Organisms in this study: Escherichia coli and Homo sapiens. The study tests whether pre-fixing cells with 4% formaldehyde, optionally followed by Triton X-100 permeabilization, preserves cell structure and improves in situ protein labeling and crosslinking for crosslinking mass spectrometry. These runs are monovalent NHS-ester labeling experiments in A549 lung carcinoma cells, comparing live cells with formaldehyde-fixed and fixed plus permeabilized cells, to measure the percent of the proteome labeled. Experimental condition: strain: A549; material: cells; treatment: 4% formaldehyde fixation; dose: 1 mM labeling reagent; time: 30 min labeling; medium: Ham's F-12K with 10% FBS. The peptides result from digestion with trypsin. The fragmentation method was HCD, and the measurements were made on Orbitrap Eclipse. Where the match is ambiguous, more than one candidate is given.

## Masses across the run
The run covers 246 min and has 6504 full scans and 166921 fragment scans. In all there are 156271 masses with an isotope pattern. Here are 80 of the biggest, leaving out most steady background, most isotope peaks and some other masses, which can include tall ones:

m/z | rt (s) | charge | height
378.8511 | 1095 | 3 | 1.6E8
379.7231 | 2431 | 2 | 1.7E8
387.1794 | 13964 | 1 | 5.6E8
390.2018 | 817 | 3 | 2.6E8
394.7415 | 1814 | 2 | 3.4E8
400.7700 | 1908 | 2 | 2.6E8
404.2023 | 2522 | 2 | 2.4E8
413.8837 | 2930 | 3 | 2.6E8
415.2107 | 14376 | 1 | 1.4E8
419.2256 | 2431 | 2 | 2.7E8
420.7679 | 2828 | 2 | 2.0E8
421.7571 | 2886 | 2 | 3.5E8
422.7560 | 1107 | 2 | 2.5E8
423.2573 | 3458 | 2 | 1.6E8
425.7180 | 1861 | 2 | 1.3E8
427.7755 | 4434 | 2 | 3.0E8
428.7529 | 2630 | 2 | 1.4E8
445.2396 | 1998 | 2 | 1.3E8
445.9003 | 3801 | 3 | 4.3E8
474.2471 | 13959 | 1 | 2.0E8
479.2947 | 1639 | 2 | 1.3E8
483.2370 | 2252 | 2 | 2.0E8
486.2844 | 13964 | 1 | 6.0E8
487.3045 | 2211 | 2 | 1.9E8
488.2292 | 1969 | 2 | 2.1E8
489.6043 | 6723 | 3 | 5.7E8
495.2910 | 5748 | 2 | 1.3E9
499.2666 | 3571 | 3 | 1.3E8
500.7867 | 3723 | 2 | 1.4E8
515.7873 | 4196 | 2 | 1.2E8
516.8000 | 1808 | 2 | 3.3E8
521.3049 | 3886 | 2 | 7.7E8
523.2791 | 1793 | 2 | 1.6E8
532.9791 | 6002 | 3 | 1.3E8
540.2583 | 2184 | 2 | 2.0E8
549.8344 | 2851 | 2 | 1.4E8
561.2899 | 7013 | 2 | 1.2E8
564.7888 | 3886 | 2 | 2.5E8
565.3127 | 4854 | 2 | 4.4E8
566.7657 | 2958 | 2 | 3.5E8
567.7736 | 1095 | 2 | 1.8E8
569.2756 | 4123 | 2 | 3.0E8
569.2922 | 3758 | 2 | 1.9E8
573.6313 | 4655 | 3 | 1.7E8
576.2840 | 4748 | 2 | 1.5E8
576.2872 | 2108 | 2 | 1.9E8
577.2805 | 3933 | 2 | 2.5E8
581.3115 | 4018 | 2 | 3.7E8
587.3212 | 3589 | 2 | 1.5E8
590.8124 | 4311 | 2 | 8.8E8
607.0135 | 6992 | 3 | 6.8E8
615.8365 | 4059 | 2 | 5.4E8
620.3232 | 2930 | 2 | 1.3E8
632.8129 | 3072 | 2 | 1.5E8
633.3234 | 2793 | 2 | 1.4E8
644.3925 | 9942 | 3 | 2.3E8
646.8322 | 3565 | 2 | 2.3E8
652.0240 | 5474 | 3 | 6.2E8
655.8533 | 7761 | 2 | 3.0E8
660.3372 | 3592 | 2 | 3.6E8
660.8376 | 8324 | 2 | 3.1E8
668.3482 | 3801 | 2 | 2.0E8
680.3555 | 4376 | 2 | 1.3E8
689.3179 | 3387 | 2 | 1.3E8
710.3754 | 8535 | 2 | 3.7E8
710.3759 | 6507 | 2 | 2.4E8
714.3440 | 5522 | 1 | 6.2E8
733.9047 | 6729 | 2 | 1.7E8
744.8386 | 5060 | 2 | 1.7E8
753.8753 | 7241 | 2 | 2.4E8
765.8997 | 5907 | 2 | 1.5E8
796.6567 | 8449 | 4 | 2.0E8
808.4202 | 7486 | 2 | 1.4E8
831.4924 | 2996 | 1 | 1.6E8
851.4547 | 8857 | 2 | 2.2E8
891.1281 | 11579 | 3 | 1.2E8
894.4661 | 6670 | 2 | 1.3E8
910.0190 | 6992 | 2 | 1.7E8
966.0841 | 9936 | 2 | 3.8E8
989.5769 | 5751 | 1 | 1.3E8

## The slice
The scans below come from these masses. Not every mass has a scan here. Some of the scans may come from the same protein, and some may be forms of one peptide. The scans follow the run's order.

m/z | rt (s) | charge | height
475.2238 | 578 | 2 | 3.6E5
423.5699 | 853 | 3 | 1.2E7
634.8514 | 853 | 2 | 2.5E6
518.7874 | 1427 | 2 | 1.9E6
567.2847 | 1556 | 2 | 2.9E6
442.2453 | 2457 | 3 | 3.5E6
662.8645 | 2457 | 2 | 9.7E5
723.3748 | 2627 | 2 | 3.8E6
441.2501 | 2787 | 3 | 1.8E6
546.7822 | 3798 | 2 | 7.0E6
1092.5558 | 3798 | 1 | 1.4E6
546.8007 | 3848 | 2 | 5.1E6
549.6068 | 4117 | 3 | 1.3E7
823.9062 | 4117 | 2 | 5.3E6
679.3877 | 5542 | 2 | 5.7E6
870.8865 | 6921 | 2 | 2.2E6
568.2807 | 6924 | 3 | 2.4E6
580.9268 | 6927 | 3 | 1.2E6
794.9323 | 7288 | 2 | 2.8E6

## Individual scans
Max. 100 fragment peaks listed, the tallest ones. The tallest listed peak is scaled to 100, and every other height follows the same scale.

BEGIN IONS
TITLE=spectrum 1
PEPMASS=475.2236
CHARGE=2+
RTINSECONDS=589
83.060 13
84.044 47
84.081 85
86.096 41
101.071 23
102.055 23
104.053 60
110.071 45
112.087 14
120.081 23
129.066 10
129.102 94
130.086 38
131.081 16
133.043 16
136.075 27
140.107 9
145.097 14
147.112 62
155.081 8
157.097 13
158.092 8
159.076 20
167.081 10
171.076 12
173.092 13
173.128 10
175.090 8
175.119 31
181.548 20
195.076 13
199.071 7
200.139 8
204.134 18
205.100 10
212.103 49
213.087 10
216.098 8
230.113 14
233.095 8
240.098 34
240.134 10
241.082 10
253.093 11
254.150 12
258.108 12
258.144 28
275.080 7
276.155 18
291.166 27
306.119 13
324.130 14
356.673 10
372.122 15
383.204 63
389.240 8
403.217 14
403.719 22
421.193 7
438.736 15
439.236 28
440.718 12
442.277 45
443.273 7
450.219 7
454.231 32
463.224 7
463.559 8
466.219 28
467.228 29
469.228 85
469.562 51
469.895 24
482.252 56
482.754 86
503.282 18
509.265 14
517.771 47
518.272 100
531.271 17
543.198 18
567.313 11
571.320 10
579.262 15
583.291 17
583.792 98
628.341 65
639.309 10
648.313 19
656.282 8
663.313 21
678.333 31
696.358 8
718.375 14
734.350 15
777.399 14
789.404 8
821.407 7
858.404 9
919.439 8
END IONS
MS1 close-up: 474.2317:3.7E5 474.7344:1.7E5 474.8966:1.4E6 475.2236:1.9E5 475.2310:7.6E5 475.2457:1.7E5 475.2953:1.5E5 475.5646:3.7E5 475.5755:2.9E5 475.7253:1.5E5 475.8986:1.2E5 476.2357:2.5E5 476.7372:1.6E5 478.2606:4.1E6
Matched peaks: 84.044 = immonium E-H2O, 84.081 = immonium K-NH3, 86.096 = immonium L/I, 101.071 = a1, 102.055 = immonium E, 129.102 = y1-H2O, 130.086 = y1-NH3, 133.043 = immonium C(cam), 147.112 = y1, 199.071 = b2-NH3, 216.098 = b2, 258.144 = y2-H2O, 276.155 = y2, 389.240 = y3, 466.219 = precursor-H2O^2, 503.282 = y4, 543.198 = b5-H2O, 656.282 = b6-H2O, 663.313 = y5, 734.350 = y6
Potential peptides:
1. QSAC[+57.0215]NLEK [probable]
Source protein: Myosin-9 (MYH9, P35579)
Likely interfering peptide: ATVVESSEK (2+, m/z 475.25): 173.092 = b2, 450.219 = y4, 579.262 = y5, 678.333 = y6, 777.399 = y7

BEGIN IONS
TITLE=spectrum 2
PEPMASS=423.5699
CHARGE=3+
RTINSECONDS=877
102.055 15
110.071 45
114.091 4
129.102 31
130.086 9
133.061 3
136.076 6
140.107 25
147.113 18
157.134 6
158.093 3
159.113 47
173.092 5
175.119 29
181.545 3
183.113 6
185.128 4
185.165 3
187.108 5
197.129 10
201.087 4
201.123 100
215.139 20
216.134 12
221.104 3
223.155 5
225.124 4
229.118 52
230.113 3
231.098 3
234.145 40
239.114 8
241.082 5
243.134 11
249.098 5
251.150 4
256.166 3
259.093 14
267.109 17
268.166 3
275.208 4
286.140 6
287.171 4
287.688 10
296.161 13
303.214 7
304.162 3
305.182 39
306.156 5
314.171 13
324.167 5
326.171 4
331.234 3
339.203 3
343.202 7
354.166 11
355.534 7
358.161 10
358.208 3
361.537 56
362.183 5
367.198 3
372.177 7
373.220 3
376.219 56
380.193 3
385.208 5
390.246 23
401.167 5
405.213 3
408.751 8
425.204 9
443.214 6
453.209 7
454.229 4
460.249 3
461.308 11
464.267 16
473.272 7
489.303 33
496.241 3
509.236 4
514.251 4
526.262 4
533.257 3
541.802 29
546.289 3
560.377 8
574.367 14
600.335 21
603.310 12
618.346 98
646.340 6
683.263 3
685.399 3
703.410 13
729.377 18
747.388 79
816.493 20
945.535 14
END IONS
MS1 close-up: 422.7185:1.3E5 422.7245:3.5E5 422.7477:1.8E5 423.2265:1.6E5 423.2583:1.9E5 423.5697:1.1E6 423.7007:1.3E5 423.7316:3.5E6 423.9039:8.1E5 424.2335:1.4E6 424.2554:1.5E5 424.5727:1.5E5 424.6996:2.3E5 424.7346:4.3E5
Matched peaks: 102.055 = immonium E, 110.071 = immonium H, 158.093 = y1-NH3, 159.113 = a2, 175.119 = y1, 187.108 = b2, 287.688 = y4^2, 303.214 = y2, 306.156 = b3-H2O, 324.167 = b3, 343.202 = y5-H2O^2, 354.166 = int. ELE-H2O, 361.537 = y8^3, 362.183 = int. HEL-H2O, 372.177 = int. ELE, 373.220 = y3-NH3, 380.193 = int. HEL, 390.246 = y3, 408.751 = y6^2, 453.209 = b4, 464.267 = y7-H2O^2, 473.272 = y7^2, 509.236 = int. HELE, 541.802 = y8^2, 574.367 = y4, 685.399 = y5-H2O, 703.410 = y5, 816.493 = y6, 945.535 = y7
Potential peptides:
1. SVHELEK[+56.0262]SKR [probable]
Source protein: Myosin-9 (MYH9, P35579)

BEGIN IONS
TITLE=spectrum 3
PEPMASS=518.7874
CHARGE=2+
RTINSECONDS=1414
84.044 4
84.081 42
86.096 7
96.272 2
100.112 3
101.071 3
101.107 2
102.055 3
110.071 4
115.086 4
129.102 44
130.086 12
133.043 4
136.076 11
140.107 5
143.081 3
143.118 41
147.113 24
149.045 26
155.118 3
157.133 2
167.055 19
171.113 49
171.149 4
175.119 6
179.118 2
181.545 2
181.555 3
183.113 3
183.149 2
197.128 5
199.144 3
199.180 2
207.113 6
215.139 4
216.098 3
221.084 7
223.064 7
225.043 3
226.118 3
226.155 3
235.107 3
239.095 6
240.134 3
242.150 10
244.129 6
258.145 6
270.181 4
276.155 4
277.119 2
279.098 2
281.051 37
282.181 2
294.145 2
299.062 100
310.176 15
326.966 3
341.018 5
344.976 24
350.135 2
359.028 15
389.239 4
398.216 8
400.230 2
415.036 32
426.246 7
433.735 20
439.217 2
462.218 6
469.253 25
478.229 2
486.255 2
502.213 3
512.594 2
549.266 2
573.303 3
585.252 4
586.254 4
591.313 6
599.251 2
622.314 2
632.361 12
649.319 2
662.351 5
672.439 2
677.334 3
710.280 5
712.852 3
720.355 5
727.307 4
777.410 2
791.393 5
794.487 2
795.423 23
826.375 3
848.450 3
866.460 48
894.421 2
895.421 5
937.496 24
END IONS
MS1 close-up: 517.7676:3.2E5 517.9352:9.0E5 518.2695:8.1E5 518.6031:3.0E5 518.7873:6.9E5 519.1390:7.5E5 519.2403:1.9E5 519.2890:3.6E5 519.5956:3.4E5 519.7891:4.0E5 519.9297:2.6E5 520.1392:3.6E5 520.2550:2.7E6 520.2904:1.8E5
Matched peaks: 84.044 = immonium E-H2O, 84.081 = immonium K-NH3, 86.096 = immonium L/I, 101.107 = immonium K, 102.055 = immonium E, 129.102 = y1-H2O, 130.086 = y1-NH3, 136.076 = immonium Y, 143.118 = a2, 147.113 = y1, 171.113 = b2, 242.150 = b3, 258.145 = y2-H2O, 276.155 = y2, 350.135 = int. AYD, 389.239 = y3, 398.216 = y6^2, 433.735 = y7^2, 469.253 = y8^2, 478.229 = int. AYDK, 486.255 = int. DKLE, 632.361 = y5, 777.410 = y6-H2O, 795.423 = y6, 848.450 = y7-H2O, 866.460 = y7, 937.496 = y8
Potential peptides:
1. VAAYDKLEK [secure]
Source protein: Myosin-9 (MYH9, P35579)

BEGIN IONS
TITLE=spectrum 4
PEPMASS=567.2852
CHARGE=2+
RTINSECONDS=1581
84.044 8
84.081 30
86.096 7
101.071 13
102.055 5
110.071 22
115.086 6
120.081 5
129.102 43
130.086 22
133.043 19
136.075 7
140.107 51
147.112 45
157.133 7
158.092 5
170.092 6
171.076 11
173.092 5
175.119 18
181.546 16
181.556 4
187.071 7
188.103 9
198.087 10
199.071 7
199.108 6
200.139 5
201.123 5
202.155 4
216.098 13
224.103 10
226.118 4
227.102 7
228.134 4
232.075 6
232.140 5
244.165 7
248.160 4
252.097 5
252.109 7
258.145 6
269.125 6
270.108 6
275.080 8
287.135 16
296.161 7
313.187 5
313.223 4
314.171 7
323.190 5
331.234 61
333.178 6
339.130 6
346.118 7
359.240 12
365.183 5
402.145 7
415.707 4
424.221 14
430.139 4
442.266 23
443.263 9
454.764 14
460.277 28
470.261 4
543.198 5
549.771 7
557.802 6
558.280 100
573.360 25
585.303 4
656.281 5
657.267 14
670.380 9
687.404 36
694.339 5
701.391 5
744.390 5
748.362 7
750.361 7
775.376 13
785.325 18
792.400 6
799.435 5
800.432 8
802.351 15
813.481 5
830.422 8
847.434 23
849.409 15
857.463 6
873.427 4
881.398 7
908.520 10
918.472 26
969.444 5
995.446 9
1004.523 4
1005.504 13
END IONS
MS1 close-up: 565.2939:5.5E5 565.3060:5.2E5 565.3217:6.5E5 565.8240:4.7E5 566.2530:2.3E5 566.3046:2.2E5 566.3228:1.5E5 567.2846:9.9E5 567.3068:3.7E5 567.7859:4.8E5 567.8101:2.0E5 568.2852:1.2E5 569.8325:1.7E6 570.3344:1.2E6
Compared with scan 1, the neutral mass is about 184.12 Da heavier. Shared peaks include scan 1's b2 and y1. Moved by the same mass: scan 1's y2 to 460.277 (y3 here), y3 to 573.360 (y4 here), y4 to 687.404 (y5 here), y5 to 847.434 (y6 here), y6 to 918.472 (y7 here).
Matched peaks: 84.044 = immonium E-H2O, 84.081 = immonium K-NH3, 86.096 = immonium L/I, 101.071 = a1, 102.055 = immonium E, 129.102 = y1-H2O, 130.086 = y1-NH3, 133.043 = immonium C(cam), 147.112 = y1, 188.103 = a2, 198.087 = b2-H2O, 199.071 = b2-NH3, 200.139 = int. NL-CO, 216.098 = b2, 228.134 = int. NL, 232.075 = int. AC[+57.0215], 269.125 = b3-H2O, 270.108 = b3-NH3, 275.080 = int. C[+57.0215]N, 287.135 = b3, 296.161 = int. EK[+56.0262]-H2O, 313.223 = y2-H2O, 314.171 = int. EK[+56.0262], 331.234 = y2, 346.118 = int. AC[+57.0215]N, 415.707 = y6-NH3^2, 424.221 = y6^2, 430.139 = b4-NH3, 442.266 = y3-H2O, 460.277 = y3, 543.198 = b5-H2O, 558.280 = precursor-H2O^2, 573.360 = y4, 656.281 = b6-H2O, 657.267 = b6-NH3, 670.380 = y5-NH3, 687.404 = y5, 785.325 = b7-H2O, 847.434 = y6, 918.472 = y7, 969.444 = b8-H2O, 1005.504 = y8
Potential peptides:
1. QSAC[+57.0215]NLEK[+56.0262]K [probable]
Source protein: Myosin-9 (MYH9, P35579)

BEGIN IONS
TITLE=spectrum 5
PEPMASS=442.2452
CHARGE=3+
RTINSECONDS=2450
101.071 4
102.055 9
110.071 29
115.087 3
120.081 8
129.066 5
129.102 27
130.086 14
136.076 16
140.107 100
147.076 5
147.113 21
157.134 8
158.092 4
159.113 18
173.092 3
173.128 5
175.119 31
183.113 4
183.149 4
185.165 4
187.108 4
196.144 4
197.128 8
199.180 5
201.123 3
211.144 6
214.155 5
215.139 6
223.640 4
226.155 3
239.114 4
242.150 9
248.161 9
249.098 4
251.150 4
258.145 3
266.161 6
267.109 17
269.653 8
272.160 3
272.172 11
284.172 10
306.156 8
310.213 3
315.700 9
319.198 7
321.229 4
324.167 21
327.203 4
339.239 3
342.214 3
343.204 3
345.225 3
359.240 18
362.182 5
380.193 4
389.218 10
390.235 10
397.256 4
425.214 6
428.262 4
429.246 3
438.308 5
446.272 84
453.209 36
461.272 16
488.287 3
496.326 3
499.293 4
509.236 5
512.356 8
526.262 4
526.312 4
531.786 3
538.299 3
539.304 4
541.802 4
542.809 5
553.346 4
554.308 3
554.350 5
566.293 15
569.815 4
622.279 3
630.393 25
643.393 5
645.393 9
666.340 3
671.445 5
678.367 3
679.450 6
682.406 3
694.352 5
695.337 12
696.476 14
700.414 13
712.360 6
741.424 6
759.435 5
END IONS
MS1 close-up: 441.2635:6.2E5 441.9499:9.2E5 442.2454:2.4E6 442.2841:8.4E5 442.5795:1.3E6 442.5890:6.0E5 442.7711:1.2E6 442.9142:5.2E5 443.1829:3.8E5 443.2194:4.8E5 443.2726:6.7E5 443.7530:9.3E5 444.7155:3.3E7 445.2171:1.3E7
Relative to scan 2, the neutral mass is about 56.03 Da heavier. The peaks in common include scan 2's b2, b3, b4 and y1. Moved by the same mass, divided by the ion's charge: that scan's y2 to 359.240, y3 to 446.272, y4 to 630.393, y4^2 to 315.700, y5 to 759.435.
Matched peaks: 102.055 = immonium E, 110.071 = immonium H, 158.092 = y1-NH3, 159.113 = a2, 175.119 = y1, 187.108 = b2, 223.640 = y3^2, 306.156 = b3-H2O, 315.700 = y4^2, 324.167 = b3, 342.214 = y2-NH3, 359.240 = y2, 362.182 = int. HEL-H2O, 380.193 = int. HEL, 425.214 = a4, 428.262 = y3-H2O, 429.246 = y3-NH3, 446.272 = y3, 453.209 = b4, 509.236 = int. HELE, 538.299 = a5, 566.293 = b5, 569.815 = y8^2, 630.393 = y4, 695.337 = b6, 741.424 = y5-H2O, 759.435 = y5
Potential peptides:
1. SVHELEK[+56.0262]SK[+56.0262]R [probable]
Source protein: Myosin-9 (MYH9, P35579)

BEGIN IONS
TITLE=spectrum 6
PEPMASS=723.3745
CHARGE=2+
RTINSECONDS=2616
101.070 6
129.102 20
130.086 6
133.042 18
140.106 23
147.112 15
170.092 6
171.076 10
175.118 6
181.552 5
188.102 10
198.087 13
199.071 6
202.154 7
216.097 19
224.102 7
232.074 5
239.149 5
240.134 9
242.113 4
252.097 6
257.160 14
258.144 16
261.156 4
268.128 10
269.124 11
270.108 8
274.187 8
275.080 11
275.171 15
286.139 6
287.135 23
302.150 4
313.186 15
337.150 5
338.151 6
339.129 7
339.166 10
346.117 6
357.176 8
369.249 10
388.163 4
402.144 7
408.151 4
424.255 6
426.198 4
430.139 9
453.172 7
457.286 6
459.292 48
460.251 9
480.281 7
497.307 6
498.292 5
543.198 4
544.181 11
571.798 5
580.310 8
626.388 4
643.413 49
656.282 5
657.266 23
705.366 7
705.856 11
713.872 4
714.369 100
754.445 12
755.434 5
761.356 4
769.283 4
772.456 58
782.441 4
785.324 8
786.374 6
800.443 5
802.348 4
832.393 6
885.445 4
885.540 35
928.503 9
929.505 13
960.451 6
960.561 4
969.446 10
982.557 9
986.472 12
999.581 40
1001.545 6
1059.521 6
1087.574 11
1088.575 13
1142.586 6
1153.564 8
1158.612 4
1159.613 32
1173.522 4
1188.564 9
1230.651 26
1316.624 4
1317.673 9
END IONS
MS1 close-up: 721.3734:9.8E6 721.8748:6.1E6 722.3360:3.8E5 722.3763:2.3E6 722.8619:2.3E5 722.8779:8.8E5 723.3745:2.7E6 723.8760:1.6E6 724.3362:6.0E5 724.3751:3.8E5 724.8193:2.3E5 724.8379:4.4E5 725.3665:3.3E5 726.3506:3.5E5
Relative to scan 4, this peptide measures about 312.18 Da heavier. Shared peaks include scan 4's b2, b3 and y1. Moved by the same mass: that scan's y2 to 643.413 (y4 here), y3 to 772.456 (y5 here), y4 to 885.540 (y6 here), y5 to 999.581 (y7 here), y6 to 1159.613 (y8 here).
Matched peaks: 101.070 = a1, 129.102 = y1-H2O, 130.086 = y1-NH3, 133.042 = immonium C(cam), 147.112 = y1, 188.102 = a2, 198.087 = b2-H2O, 199.071 = b2-NH3, 216.097 = b2, 232.074 = int. AC[+57.0215], 257.160 = y2-H2O, 258.144 = y2-NH3, 269.124 = b3-H2O, 270.108 = b3-NH3, 275.080 = int. C[+57.0215]N, 275.171 = y2, 287.135 = b3, 313.186 = int. K[+56.0262]Q, 339.166 = int. NLE-H2O, 346.117 = int. AC[+57.0215]N, 357.176 = int. NLE, 369.249 = int. K[+56.0262]K[+56.0262], 388.163 = int. C[+57.0215]NL, 430.139 = b4-NH3, 459.292 = y3, 480.281 = int. EK[+56.0262]K[+56.0262]-H2O, 497.307 = int. K[+56.0262]K[+56.0262]Q, 498.292 = int. EK[+56.0262]K[+56.0262], 543.198 = b5-H2O, 544.181 = b5-NH3, 571.798 = y8-NH3^2, 580.310 = y8^2, 626.388 = y4-NH3, 643.413 = y4, 656.282 = b6-H2O, 657.266 = b6-NH3, 714.369 = precursor-H2O^2, 754.445 = y5-H2O, 755.434 = y5-NH3, 772.456 = y5, 785.324 = b7-H2O, 885.540 = y6, 969.446 = b8-H2O, 982.557 = y7-NH3, 999.581 = y7, 1142.586 = y8-NH3, 1153.564 = b9-H2O, 1159.613 = y8, 1230.651 = y9, 1317.673 = y10
Potential peptides:
1. QSAC[+57.0215]NLEK[+56.0262]K[+56.0262]QK [probable]
Source protein: Myosin-9 (MYH9, P35579)

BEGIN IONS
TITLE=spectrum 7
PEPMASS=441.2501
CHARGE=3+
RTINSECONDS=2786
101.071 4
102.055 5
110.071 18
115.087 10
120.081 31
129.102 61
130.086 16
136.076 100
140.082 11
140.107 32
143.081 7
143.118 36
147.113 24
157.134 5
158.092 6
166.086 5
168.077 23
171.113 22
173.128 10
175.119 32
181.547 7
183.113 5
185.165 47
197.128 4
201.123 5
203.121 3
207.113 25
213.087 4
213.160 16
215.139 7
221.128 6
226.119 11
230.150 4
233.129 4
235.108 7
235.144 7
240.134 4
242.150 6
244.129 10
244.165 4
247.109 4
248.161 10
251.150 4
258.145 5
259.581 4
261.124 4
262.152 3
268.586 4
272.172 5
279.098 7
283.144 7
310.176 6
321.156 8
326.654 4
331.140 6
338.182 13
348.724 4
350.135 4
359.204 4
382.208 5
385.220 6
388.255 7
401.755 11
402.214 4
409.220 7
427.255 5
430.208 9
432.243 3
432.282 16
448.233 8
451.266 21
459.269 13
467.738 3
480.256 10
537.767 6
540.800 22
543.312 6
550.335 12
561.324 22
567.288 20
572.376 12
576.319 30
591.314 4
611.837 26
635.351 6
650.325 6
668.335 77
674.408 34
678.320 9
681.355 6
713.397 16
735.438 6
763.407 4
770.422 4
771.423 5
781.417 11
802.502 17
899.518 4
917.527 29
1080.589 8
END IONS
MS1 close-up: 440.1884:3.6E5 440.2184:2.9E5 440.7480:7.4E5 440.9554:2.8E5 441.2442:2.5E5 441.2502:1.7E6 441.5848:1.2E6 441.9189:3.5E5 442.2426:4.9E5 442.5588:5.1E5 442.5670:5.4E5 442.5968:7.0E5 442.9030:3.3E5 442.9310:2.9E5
Relative to scan 3, the neutral mass is about 285.17 Da heavier. Recurring here: that scan's b2, b3 and y1. Moved by the same mass, divided by the ion's charge: scan 3's y2 to 561.324 (y4 here), y3 to 674.408 (y5 here), y5 to 917.527 (y7 here), y6 to 1080.589 (y8 here), y6^2 to 540.800 (y8^2 here).
Matched peaks: 102.055 = immonium E, 129.102 = y1-H2O, 130.086 = y1-NH3, 136.076 = immonium Y, 143.118 = a2, 147.113 = y1, 171.113 = b2, 230.150 = y2-H2O, 242.150 = b3, 248.161 = y2, 350.135 = int. AYD, 401.755 = y6^2, 427.255 = int. LEK[+56.0262], 432.282 = y3, 459.269 = y7^2, 540.800 = y8^2, 543.312 = y4-H2O, 561.324 = y4, 576.319 = y9^2, 611.837 = y10^2, 674.408 = y5, 802.502 = y6, 899.518 = y7-H2O, 917.527 = y7, 1080.589 = y8
Potential peptides:
1. VAAYDKLEK[+56.0262]TK [probable]
Source protein: Myosin-9 (MYH9, P35579)

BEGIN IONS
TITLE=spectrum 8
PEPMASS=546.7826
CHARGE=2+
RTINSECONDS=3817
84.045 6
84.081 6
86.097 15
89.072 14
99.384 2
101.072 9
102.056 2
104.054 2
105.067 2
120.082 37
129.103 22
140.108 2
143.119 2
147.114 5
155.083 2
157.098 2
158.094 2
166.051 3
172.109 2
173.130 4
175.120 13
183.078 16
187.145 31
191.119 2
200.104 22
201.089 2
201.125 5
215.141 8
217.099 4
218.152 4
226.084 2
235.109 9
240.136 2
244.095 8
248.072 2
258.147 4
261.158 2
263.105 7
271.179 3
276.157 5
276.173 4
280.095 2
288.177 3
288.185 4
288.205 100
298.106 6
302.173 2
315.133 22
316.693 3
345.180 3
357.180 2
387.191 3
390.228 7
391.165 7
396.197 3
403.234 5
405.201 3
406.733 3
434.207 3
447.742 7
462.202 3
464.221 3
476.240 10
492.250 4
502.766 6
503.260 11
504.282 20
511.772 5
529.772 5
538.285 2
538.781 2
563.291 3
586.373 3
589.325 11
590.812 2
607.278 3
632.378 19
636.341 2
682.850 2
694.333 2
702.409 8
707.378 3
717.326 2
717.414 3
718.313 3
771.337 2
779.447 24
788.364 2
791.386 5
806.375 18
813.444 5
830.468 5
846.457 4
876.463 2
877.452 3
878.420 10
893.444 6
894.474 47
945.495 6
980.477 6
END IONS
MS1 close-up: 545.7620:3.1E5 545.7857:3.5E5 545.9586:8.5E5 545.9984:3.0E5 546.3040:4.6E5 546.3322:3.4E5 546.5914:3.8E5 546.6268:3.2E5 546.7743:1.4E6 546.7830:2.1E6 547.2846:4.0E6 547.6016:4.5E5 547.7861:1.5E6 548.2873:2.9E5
Matched peaks: 84.045 = immonium E-H2O, 84.081 = immonium K-NH3, 86.097 = immonium L/I, 101.072 = immonium Q, 102.056 = immonium E, 120.082 = immonium F, 129.103 = y1-H2O, 147.114 = y1, 235.109 = a2, 258.147 = y2-H2O, 263.105 = b2, 276.157 = y2, 387.191 = y3-H2O, 391.165 = b3, 405.201 = y3, 406.733 = y7-H2O^2, 476.240 = y4, 589.325 = y5, 702.409 = y6, 813.444 = y7-NH3, 830.468 = y7, 945.495 = y8
Potential peptides:
1. FDQLLAEEK [secure]
Source protein: Myosin-9 (MYH9, P35579) (or a close relative)
Likely interfering peptide: TISPMVMDAK (2+, m/z 546.77): 215.141 = b2, 218.152 = y2, 302.173 = b3, 464.221 = y4, 563.291 = y5, 694.333 = y6, 791.386 = y7, 878.420 = y8

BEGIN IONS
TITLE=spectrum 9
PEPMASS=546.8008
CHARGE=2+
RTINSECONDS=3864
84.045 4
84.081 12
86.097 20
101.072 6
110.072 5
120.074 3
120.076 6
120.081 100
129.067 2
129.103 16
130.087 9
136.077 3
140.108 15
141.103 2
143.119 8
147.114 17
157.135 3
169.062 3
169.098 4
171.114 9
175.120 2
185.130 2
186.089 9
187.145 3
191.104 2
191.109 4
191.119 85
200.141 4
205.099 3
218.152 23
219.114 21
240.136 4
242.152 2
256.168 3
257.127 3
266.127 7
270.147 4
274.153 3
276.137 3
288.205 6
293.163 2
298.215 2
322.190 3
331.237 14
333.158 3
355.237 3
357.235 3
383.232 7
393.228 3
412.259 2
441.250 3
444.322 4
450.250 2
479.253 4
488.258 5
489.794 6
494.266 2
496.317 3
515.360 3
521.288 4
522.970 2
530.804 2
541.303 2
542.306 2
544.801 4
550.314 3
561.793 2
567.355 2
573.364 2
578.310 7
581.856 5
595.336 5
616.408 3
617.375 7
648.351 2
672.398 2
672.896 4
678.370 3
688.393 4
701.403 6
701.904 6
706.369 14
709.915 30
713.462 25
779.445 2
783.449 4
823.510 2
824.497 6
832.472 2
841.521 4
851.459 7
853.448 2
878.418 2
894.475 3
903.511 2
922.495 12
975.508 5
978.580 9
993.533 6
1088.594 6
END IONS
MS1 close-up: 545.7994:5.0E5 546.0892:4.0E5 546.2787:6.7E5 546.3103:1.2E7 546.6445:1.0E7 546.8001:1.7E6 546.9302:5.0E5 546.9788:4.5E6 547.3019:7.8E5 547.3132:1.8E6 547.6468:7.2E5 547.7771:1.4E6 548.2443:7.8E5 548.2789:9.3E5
Matched peaks: 84.045 = immonium E-H2O, 84.081 = immonium K-NH3, 86.097 = immonium L/I, 129.103 = y1-H2O, 130.087 = y1-NH3, 136.077 = immonium Y, 143.119 = a2, 147.114 = y1, 171.114 = b2, 242.152 = b3, 573.364 = y4, 688.393 = y5, 851.459 = y6, 922.495 = y7, 993.533 = y8
Potential peptides:
1. VAAYDK[+56.0262]LEK [uncertain]
Source protein: Myosin-9 (MYH9, P35579), if the peptide is right

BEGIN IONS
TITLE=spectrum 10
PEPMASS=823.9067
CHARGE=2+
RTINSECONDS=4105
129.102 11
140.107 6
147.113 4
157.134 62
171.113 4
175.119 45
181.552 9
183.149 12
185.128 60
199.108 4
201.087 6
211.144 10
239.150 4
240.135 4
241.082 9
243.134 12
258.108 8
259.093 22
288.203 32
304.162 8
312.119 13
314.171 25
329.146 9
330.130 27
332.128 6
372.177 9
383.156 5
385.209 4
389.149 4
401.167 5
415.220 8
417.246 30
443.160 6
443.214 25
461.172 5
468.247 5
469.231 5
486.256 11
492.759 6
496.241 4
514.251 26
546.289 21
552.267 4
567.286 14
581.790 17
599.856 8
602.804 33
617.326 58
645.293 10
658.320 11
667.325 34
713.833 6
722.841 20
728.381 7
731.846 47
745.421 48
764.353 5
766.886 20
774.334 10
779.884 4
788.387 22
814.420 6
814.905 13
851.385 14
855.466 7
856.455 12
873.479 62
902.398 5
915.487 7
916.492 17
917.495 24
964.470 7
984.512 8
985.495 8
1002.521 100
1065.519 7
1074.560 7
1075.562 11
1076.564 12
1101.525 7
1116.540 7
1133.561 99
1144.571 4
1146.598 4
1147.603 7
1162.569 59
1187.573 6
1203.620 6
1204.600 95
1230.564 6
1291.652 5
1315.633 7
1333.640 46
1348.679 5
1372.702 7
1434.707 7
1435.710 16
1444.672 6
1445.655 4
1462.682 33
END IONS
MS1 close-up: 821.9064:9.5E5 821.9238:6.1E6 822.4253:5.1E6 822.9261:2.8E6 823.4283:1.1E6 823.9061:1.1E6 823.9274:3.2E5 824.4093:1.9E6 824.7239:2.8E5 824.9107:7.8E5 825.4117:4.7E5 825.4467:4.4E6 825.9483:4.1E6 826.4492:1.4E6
Matched peaks: 157.134 = a2, 175.119 = y1, 185.128 = b2, 201.087 = int. EA, 241.082 = int. EE-H2O, 243.134 = int. LE, 258.108 = int. EQ, 259.093 = int. EE, 304.162 = y2, 312.119 = int. EEA-H2O, 314.171 = b3, 330.130 = int. EEA, 332.128 = int. EAM, 372.177 = int. LEE, 389.149 = int. MEQ, 415.220 = a4, 417.246 = y3, 443.214 = b4, 461.172 = int. EEAM, 486.256 = a5, 492.759 = y8-H2O^2, 496.241 = b5-H2O, 514.251 = b5, 546.289 = y4, 567.286 = y9^2, 602.804 = y10^2, 617.326 = y5, 645.293 = b6, 658.320 = y11-H2O^2, 667.325 = y11^2, 722.841 = y12-H2O^2, 731.846 = y12^2, 745.421 = y6, 774.334 = b7, 788.387 = y13^2, 814.905 = precursor-H2O^2, 855.466 = y7-H2O, 856.455 = y7-NH3, 873.479 = y7, 902.398 = b8, 984.512 = y8-H2O, 985.495 = y8-NH3, 1002.521 = y8, 1101.525 = b10, 1116.540 = y9-NH3, 1133.561 = y9, 1187.573 = y10-NH3, 1204.600 = y10, 1230.564 = b11, 1315.633 = y11-H2O, 1333.640 = y11, 1444.672 = y12-H2O, 1445.655 = y12-NH3, 1462.682 = y12
Potential peptides:
1. ALEEAMEQKAELER [secure]
Source protein: Myosin-9 (MYH9, P35579)

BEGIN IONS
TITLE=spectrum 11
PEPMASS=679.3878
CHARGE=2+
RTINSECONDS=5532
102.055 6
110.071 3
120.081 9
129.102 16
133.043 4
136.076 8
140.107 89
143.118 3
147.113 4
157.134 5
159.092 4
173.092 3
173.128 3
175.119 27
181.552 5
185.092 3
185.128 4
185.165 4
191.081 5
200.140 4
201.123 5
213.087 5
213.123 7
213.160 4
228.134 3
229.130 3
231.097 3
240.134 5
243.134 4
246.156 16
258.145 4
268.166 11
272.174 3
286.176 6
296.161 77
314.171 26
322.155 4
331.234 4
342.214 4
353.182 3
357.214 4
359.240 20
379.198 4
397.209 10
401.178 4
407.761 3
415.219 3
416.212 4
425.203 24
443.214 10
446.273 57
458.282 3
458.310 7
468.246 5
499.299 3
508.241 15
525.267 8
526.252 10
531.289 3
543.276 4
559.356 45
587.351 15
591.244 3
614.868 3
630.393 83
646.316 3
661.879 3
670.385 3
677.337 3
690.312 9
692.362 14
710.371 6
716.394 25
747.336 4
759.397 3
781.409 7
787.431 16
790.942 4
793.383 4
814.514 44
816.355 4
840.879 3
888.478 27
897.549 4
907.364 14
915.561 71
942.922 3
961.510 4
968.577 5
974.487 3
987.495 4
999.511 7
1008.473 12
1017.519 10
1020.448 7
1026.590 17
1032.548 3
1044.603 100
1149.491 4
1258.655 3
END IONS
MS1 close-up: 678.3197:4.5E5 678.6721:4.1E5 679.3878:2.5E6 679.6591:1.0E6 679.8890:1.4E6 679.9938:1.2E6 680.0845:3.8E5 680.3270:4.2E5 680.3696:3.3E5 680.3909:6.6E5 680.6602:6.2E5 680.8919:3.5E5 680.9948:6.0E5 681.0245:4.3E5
Matched peaks: 102.055 = a1, 157.134 = int. AL-CO, 173.128 = int. LS-CO, 175.119 = y1, 185.128 = int. AL, 201.123 = int. LS, 213.087 = int. ET-H2O, 229.130 = y2-NH3, 231.097 = int. ET, 246.156 = y2, 286.176 = a2, 296.161 = b2-H2O, 314.171 = b2, 342.214 = y3-NH3, 357.214 = int. TK[+56.0262]A, 359.240 = y3, 407.761 = y7^2, 415.219 = a3, 425.203 = b3-H2O, 443.214 = b3, 446.273 = y4, 458.282 = y8^2, 526.252 = b4-H2O, 559.356 = y5, 614.868 = y10^2, 630.393 = y6, 670.385 = precursor-H2O^2, 710.371 = b5-H2O, 781.409 = b6-H2O, 814.514 = y7, 897.549 = y8-H2O, 915.561 = y8, 1026.590 = y9-H2O, 1044.603 = y9
Potential peptides:
1. EK[+56.0262]ETK[+56.0262]ALSLAR [probable]
Source protein: Myosin-9 (MYH9, P35579) (or a close relative)

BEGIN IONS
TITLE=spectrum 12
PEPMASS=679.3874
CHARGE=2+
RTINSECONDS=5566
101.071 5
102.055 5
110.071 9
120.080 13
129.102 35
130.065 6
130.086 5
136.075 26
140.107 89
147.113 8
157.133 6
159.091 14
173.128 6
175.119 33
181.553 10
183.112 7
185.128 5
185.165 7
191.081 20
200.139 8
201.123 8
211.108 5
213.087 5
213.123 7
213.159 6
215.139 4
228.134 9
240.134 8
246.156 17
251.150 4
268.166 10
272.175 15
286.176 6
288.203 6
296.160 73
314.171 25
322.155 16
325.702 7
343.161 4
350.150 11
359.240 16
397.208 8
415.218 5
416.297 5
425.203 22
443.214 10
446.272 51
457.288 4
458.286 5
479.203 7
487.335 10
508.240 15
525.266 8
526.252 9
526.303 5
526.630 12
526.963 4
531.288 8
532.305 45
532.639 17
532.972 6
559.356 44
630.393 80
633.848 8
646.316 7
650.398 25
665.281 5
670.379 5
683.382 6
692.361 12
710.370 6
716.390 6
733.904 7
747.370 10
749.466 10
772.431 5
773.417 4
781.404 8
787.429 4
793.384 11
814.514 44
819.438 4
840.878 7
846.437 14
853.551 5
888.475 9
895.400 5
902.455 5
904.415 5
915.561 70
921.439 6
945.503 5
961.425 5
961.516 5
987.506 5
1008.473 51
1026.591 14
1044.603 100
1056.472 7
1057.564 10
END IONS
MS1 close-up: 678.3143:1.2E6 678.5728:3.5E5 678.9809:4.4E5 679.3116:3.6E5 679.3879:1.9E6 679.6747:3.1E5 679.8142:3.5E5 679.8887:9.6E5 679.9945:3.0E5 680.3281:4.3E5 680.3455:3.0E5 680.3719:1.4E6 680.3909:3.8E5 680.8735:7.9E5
The same precursor as scan 11. Shared peaks include that scan's y3, y4, y5, y6, y7, y8, y8^2 and y9.
Matched peaks: 102.055 = a1, 157.133 = int. AL-CO, 173.128 = int. LS-CO, 175.119 = y1, 183.112 = int. LS-H2O, 185.128 = int. AL, 201.123 = int. LS, 246.156 = y2, 286.176 = a2, 296.160 = b2-H2O, 314.171 = b2, 359.240 = y3, 415.218 = a3, 425.203 = b3-H2O, 443.214 = b3, 446.272 = y4, 458.286 = y8^2, 526.252 = b4-H2O, 559.356 = y5, 630.393 = y6, 670.379 = precursor-H2O^2, 710.370 = b5-H2O, 781.404 = b6-H2O, 814.514 = y7, 915.561 = y8, 1026.591 = y9-H2O, 1044.603 = y9
Potential peptides:
1. EK[+56.0262]ETK[+56.0262]ALSLAR [probable]
Source protein: Myosin-9 (MYH9, P35579) (or a close relative)

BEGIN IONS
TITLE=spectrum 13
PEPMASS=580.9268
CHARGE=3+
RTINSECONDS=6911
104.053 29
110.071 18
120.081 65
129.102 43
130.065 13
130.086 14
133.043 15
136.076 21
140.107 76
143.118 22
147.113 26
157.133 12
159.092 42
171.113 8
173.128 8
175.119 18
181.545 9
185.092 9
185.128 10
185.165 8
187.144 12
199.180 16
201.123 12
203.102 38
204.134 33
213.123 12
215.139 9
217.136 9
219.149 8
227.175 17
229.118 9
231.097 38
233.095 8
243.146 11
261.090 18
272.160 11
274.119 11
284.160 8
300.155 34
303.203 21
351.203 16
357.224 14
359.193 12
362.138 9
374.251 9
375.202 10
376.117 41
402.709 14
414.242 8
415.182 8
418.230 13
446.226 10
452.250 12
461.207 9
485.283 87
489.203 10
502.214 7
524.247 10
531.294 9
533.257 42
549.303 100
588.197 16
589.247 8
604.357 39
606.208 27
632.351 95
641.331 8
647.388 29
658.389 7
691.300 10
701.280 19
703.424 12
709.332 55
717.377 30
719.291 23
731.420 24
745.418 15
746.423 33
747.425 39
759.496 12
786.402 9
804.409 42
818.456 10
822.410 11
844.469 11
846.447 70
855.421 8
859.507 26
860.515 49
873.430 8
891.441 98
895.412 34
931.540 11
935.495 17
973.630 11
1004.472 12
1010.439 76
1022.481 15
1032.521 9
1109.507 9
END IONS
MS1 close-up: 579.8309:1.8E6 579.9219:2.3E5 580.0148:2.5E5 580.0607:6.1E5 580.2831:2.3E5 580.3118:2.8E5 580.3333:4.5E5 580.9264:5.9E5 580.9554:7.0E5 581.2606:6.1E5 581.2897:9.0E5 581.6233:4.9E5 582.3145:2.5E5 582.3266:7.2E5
Matched peaks: 104.053 = immonium M, 129.102 = y1-H2O, 130.086 = y1-NH3, 147.113 = y1, 203.102 = a2, 204.134 = y2, 231.097 = b2, 303.203 = y3, 359.193 = y6^2, 362.138 = b3, 376.117 = int. MED, 402.709 = y7^2, 415.182 = int. K[+56.0262]DD, 418.230 = y4, 446.226 = y8^2, 489.203 = int. MEDL, 502.214 = int. SK[+56.0262]DD, 533.257 = y5, 588.197 = b5-H2O, 606.208 = b5, 691.300 = a6, 701.280 = b6-H2O, 717.377 = y6, 719.291 = b6, 786.402 = y7-H2O, 804.409 = y7, 873.430 = y8-H2O, 891.441 = y8, 1004.472 = y9-H2O, 1022.481 = y9
Potential peptides:
1. TEMEDLMSSK[+56.0262]DDVGK [probable]
Source protein: Myosin-9 (MYH9, P35579)

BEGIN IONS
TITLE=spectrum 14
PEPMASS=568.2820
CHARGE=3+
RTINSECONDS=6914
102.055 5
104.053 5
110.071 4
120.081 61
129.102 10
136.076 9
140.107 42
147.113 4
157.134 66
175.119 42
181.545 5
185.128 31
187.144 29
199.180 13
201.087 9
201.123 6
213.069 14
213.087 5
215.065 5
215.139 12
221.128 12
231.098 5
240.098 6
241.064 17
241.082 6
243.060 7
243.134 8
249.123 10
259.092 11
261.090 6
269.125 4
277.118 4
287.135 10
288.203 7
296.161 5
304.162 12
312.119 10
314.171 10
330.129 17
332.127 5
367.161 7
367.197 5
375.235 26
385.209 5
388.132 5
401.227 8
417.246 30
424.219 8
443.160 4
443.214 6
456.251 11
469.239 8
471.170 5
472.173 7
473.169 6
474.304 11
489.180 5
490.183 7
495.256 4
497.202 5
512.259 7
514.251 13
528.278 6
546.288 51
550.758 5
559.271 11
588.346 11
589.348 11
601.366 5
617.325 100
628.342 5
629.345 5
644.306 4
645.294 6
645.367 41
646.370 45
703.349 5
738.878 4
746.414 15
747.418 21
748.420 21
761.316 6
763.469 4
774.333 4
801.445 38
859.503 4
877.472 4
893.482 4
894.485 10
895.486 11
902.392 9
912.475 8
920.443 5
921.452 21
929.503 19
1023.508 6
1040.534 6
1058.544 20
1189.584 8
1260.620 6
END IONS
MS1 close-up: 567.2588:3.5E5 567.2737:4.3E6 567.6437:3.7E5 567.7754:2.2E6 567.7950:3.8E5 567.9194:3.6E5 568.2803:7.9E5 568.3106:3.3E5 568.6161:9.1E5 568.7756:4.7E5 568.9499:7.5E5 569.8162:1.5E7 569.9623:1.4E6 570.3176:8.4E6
Relative to scan 10, this peptide measures about 56.03 Da heavier. The peaks in common include scan 10's b6, b7, b8, y1, y2, y3, y4 and y5. Shifted by that mass: that scan's y6 to 801.445, y7 to 929.503, y8 to 1058.544, y9 to 1189.584, y10 to 1260.620.
Matched peaks: 102.055 = immonium E, 104.053 = immonium M, 157.134 = a2, 175.119 = y1, 185.128 = b2, 201.087 = int. EA, 215.139 = int. LE-CO, 231.098 = int. EE-CO, 241.082 = int. EE-H2O, 243.134 = int. LE, 259.092 = int. EE, 261.090 = int. ME, 287.135 = y2-NH3, 296.161 = b3-H2O, 304.162 = y2, 312.119 = int. EEA-H2O, 314.171 = b3, 330.129 = int. EEA, 332.127 = int. EAM, 367.197 = int. K[+56.0262]AE-H2O, 385.209 = int. K[+56.0262]AE, 401.227 = y6^2, 417.246 = y3, 443.214 = b4, 456.251 = y7-H2O^2, 514.251 = b5, 528.278 = y4-H2O, 546.288 = y4, 617.325 = y5, 645.294 = b6, 774.333 = b7, 801.445 = y6, 902.392 = b8, 912.475 = y7-NH3, 929.503 = y7, 1040.534 = y8-H2O, 1058.544 = y8, 1189.584 = y9, 1260.620 = y10
Potential peptides:
1. ALEEAMEQK[+56.0262]AELER [probable]
Source protein: Myosin-9 (MYH9, P35579)

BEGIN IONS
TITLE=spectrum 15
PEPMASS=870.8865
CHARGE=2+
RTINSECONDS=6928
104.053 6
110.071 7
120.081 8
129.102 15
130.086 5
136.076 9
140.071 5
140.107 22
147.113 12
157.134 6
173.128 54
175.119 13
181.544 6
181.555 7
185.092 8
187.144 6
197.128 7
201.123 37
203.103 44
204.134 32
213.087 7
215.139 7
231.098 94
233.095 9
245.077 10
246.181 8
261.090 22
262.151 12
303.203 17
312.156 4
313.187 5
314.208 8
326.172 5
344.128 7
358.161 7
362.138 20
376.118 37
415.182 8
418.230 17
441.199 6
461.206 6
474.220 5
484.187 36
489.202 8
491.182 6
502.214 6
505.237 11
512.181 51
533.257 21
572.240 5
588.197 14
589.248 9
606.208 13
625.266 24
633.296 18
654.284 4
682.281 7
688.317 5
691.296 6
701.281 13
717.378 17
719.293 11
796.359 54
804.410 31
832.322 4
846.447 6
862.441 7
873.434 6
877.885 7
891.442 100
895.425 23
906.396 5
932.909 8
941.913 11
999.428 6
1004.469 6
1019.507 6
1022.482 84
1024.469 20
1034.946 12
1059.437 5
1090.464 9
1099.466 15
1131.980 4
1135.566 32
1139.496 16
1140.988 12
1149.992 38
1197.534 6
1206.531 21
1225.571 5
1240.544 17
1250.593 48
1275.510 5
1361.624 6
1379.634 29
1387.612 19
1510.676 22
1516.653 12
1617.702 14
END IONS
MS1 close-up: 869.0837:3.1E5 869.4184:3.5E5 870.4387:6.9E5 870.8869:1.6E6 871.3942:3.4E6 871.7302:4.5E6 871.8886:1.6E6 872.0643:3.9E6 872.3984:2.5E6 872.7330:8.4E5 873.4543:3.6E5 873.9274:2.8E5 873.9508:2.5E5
The same neutral mass as scan 13, at another charge and at about the same time. The peaks in common include scan 13's y2, y3, y4, y5, y6, y7, y8 and y9.
Matched peaks: 104.053 = immonium M, 129.102 = y1-H2O, 130.086 = y1-NH3, 147.113 = y1, 203.103 = a2, 204.134 = y2, 213.087 = b2-H2O, 231.098 = b2, 233.095 = int. EM-CO, 245.077 = int. ED, 261.090 = int. EM, 303.203 = y3, 344.128 = b3-H2O, 358.161 = int. EDL, 362.138 = b3, 376.118 = int. MED, 415.182 = int. K[+56.0262]DD, 418.230 = y4, 474.220 = int. SSK[+56.0262]D, 489.202 = int. MEDL, 491.182 = b4, 502.214 = int. SK[+56.0262]DD, 533.257 = y5, 588.197 = b5-H2O, 606.208 = b5, 691.296 = a6, 701.281 = b6-H2O, 717.378 = y6, 719.293 = b6, 804.410 = y7, 832.322 = b7-H2O, 873.434 = y8-H2O, 891.442 = y8, 1004.469 = y9-H2O, 1022.482 = y9, 1135.566 = y10, 1250.593 = y11, 1361.624 = y12-H2O, 1379.634 = y12, 1510.676 = y13
Potential peptides:
1. TEMEDLMSSK[+56.0262]DDVGK [probable]
Source protein: Myosin-9 (MYH9, P35579)

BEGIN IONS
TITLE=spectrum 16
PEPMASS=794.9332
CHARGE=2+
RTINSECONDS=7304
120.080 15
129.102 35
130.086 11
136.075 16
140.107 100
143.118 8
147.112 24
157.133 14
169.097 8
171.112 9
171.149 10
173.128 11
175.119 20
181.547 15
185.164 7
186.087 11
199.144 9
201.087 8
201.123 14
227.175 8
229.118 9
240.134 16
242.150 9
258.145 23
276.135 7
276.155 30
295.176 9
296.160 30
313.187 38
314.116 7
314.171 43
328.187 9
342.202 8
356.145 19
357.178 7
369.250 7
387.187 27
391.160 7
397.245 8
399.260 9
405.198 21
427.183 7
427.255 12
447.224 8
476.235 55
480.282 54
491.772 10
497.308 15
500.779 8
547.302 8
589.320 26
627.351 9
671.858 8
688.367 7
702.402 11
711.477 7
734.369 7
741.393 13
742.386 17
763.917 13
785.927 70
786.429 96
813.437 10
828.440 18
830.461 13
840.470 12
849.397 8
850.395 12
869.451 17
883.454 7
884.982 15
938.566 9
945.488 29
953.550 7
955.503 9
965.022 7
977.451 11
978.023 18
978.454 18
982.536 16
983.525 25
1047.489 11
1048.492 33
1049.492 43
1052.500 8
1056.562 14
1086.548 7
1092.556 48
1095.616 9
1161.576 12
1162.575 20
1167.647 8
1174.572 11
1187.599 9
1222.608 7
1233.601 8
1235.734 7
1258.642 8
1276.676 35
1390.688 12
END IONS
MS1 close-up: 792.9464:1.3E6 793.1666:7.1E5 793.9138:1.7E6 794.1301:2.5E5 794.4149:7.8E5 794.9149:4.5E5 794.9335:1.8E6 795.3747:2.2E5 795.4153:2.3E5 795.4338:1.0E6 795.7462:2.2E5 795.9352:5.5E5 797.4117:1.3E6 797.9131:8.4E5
Relative to scan 8, the neutral mass is about 496.30 Da heavier. Recurring here: that scan's y1, y2, y3, y4, y5, y6, y7 and y8.
Matched peaks: 120.080 = immonium F, 129.102 = y1-H2O, 130.086 = y1-NH3, 147.112 = y1, 201.087 = int. AE, 227.175 = int. LL, 242.150 = int. QL, 258.145 = y2-H2O, 276.155 = y2, 295.176 = b2-H2O, 296.160 = b2-NH3, 313.187 = b2, 314.171 = int. LAE, 357.178 = int. DQL, 369.250 = int. K[+56.0262]K[+56.0262], 387.187 = y3-H2O, 391.160 = int. FDQ, 405.198 = y3, 427.255 = int. LLAE, 447.224 = int. K[+56.0262]FD, 476.235 = y4, 480.282 = b3-NH3, 491.772 = b7-H2O^2, 497.308 = b3, 500.779 = b7^2, 589.320 = y5, 627.351 = b4-NH3, 702.402 = y6, 741.393 = b5-H2O, 785.927 = precursor-H2O^2, 786.429 = precursor-H2O^2 13C, 813.437 = y7-NH3, 830.461 = y7, 869.451 = b6-H2O, 945.488 = y8, 982.536 = b7-H2O, 983.525 = b7-NH3, 1092.556 = y9, 1095.616 = b8-H2O, 1167.647 = b9-NH3, 1276.676 = y10
Potential peptides:
1. QK[+56.0262]K[+56.0262]FDQLLAEEK [probable]
Source protein: Myosin-9 (MYH9, P35579) (or a close relative)

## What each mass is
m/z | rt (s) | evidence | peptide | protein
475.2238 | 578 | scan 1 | QSAC[+57.0215]NLEK | MYH9
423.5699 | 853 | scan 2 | SVHELEK[+56.0262]SKR | MYH9
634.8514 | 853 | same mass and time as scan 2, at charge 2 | SVHELEK[+56.0262]SKR | MYH9
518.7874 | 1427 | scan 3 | VAAYDKLEK | MYH9
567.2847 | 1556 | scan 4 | QSAC[+57.0215]NLEK[+56.0262]K | MYH9
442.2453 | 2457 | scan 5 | SVHELEK[+56.0262]SK[+56.0262]R | MYH9
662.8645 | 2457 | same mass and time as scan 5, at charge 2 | SVHELEK[+56.0262]SK[+56.0262]R | MYH9
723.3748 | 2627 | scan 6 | QSAC[+57.0215]NLEK[+56.0262]K[+56.0262]QK | MYH9
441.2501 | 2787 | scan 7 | VAAYDKLEK[+56.0262]TK | MYH9
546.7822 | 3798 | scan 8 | FDQLLAEEK | MYH9 (or a close relative)
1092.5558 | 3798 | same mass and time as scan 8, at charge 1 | FDQLLAEEK | MYH9 (or a close relative)
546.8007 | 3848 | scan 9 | VAAYDK[+56.0262]LEK (only a guess) | MYH9, if the peptide is right
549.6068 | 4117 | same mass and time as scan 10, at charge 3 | ALEEAMEQKAELER | MYH9
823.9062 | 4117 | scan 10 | ALEEAMEQKAELER | MYH9
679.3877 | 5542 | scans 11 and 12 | EK[+56.0262]ETK[+56.0262]ALSLAR | MYH9 (or a close relative)
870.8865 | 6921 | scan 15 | TEMEDLMSSK[+56.0262]DDVGK | MYH9
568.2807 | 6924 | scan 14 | ALEEAMEQK[+56.0262]AELER | MYH9
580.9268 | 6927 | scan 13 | TEMEDLMSSK[+56.0262]DDVGK | MYH9
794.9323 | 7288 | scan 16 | QK[+56.0262]K[+56.0262]FDQLLAEEK | MYH9 (or a close relative)

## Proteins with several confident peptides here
- Scans 1, 2, 3, 4, 5, 6, 7, 8, 10, 11, 12, 13, 14, 15 and 16: 11 peptides of Myosin-9 (MYH9, P35579). These scans cover residues 1405-1415, 1434-1454, 1473-1497 and 1504-1528 of its 1960 residues. 3 of the peptides could also come from a close relative. Scan 9 may belong here too.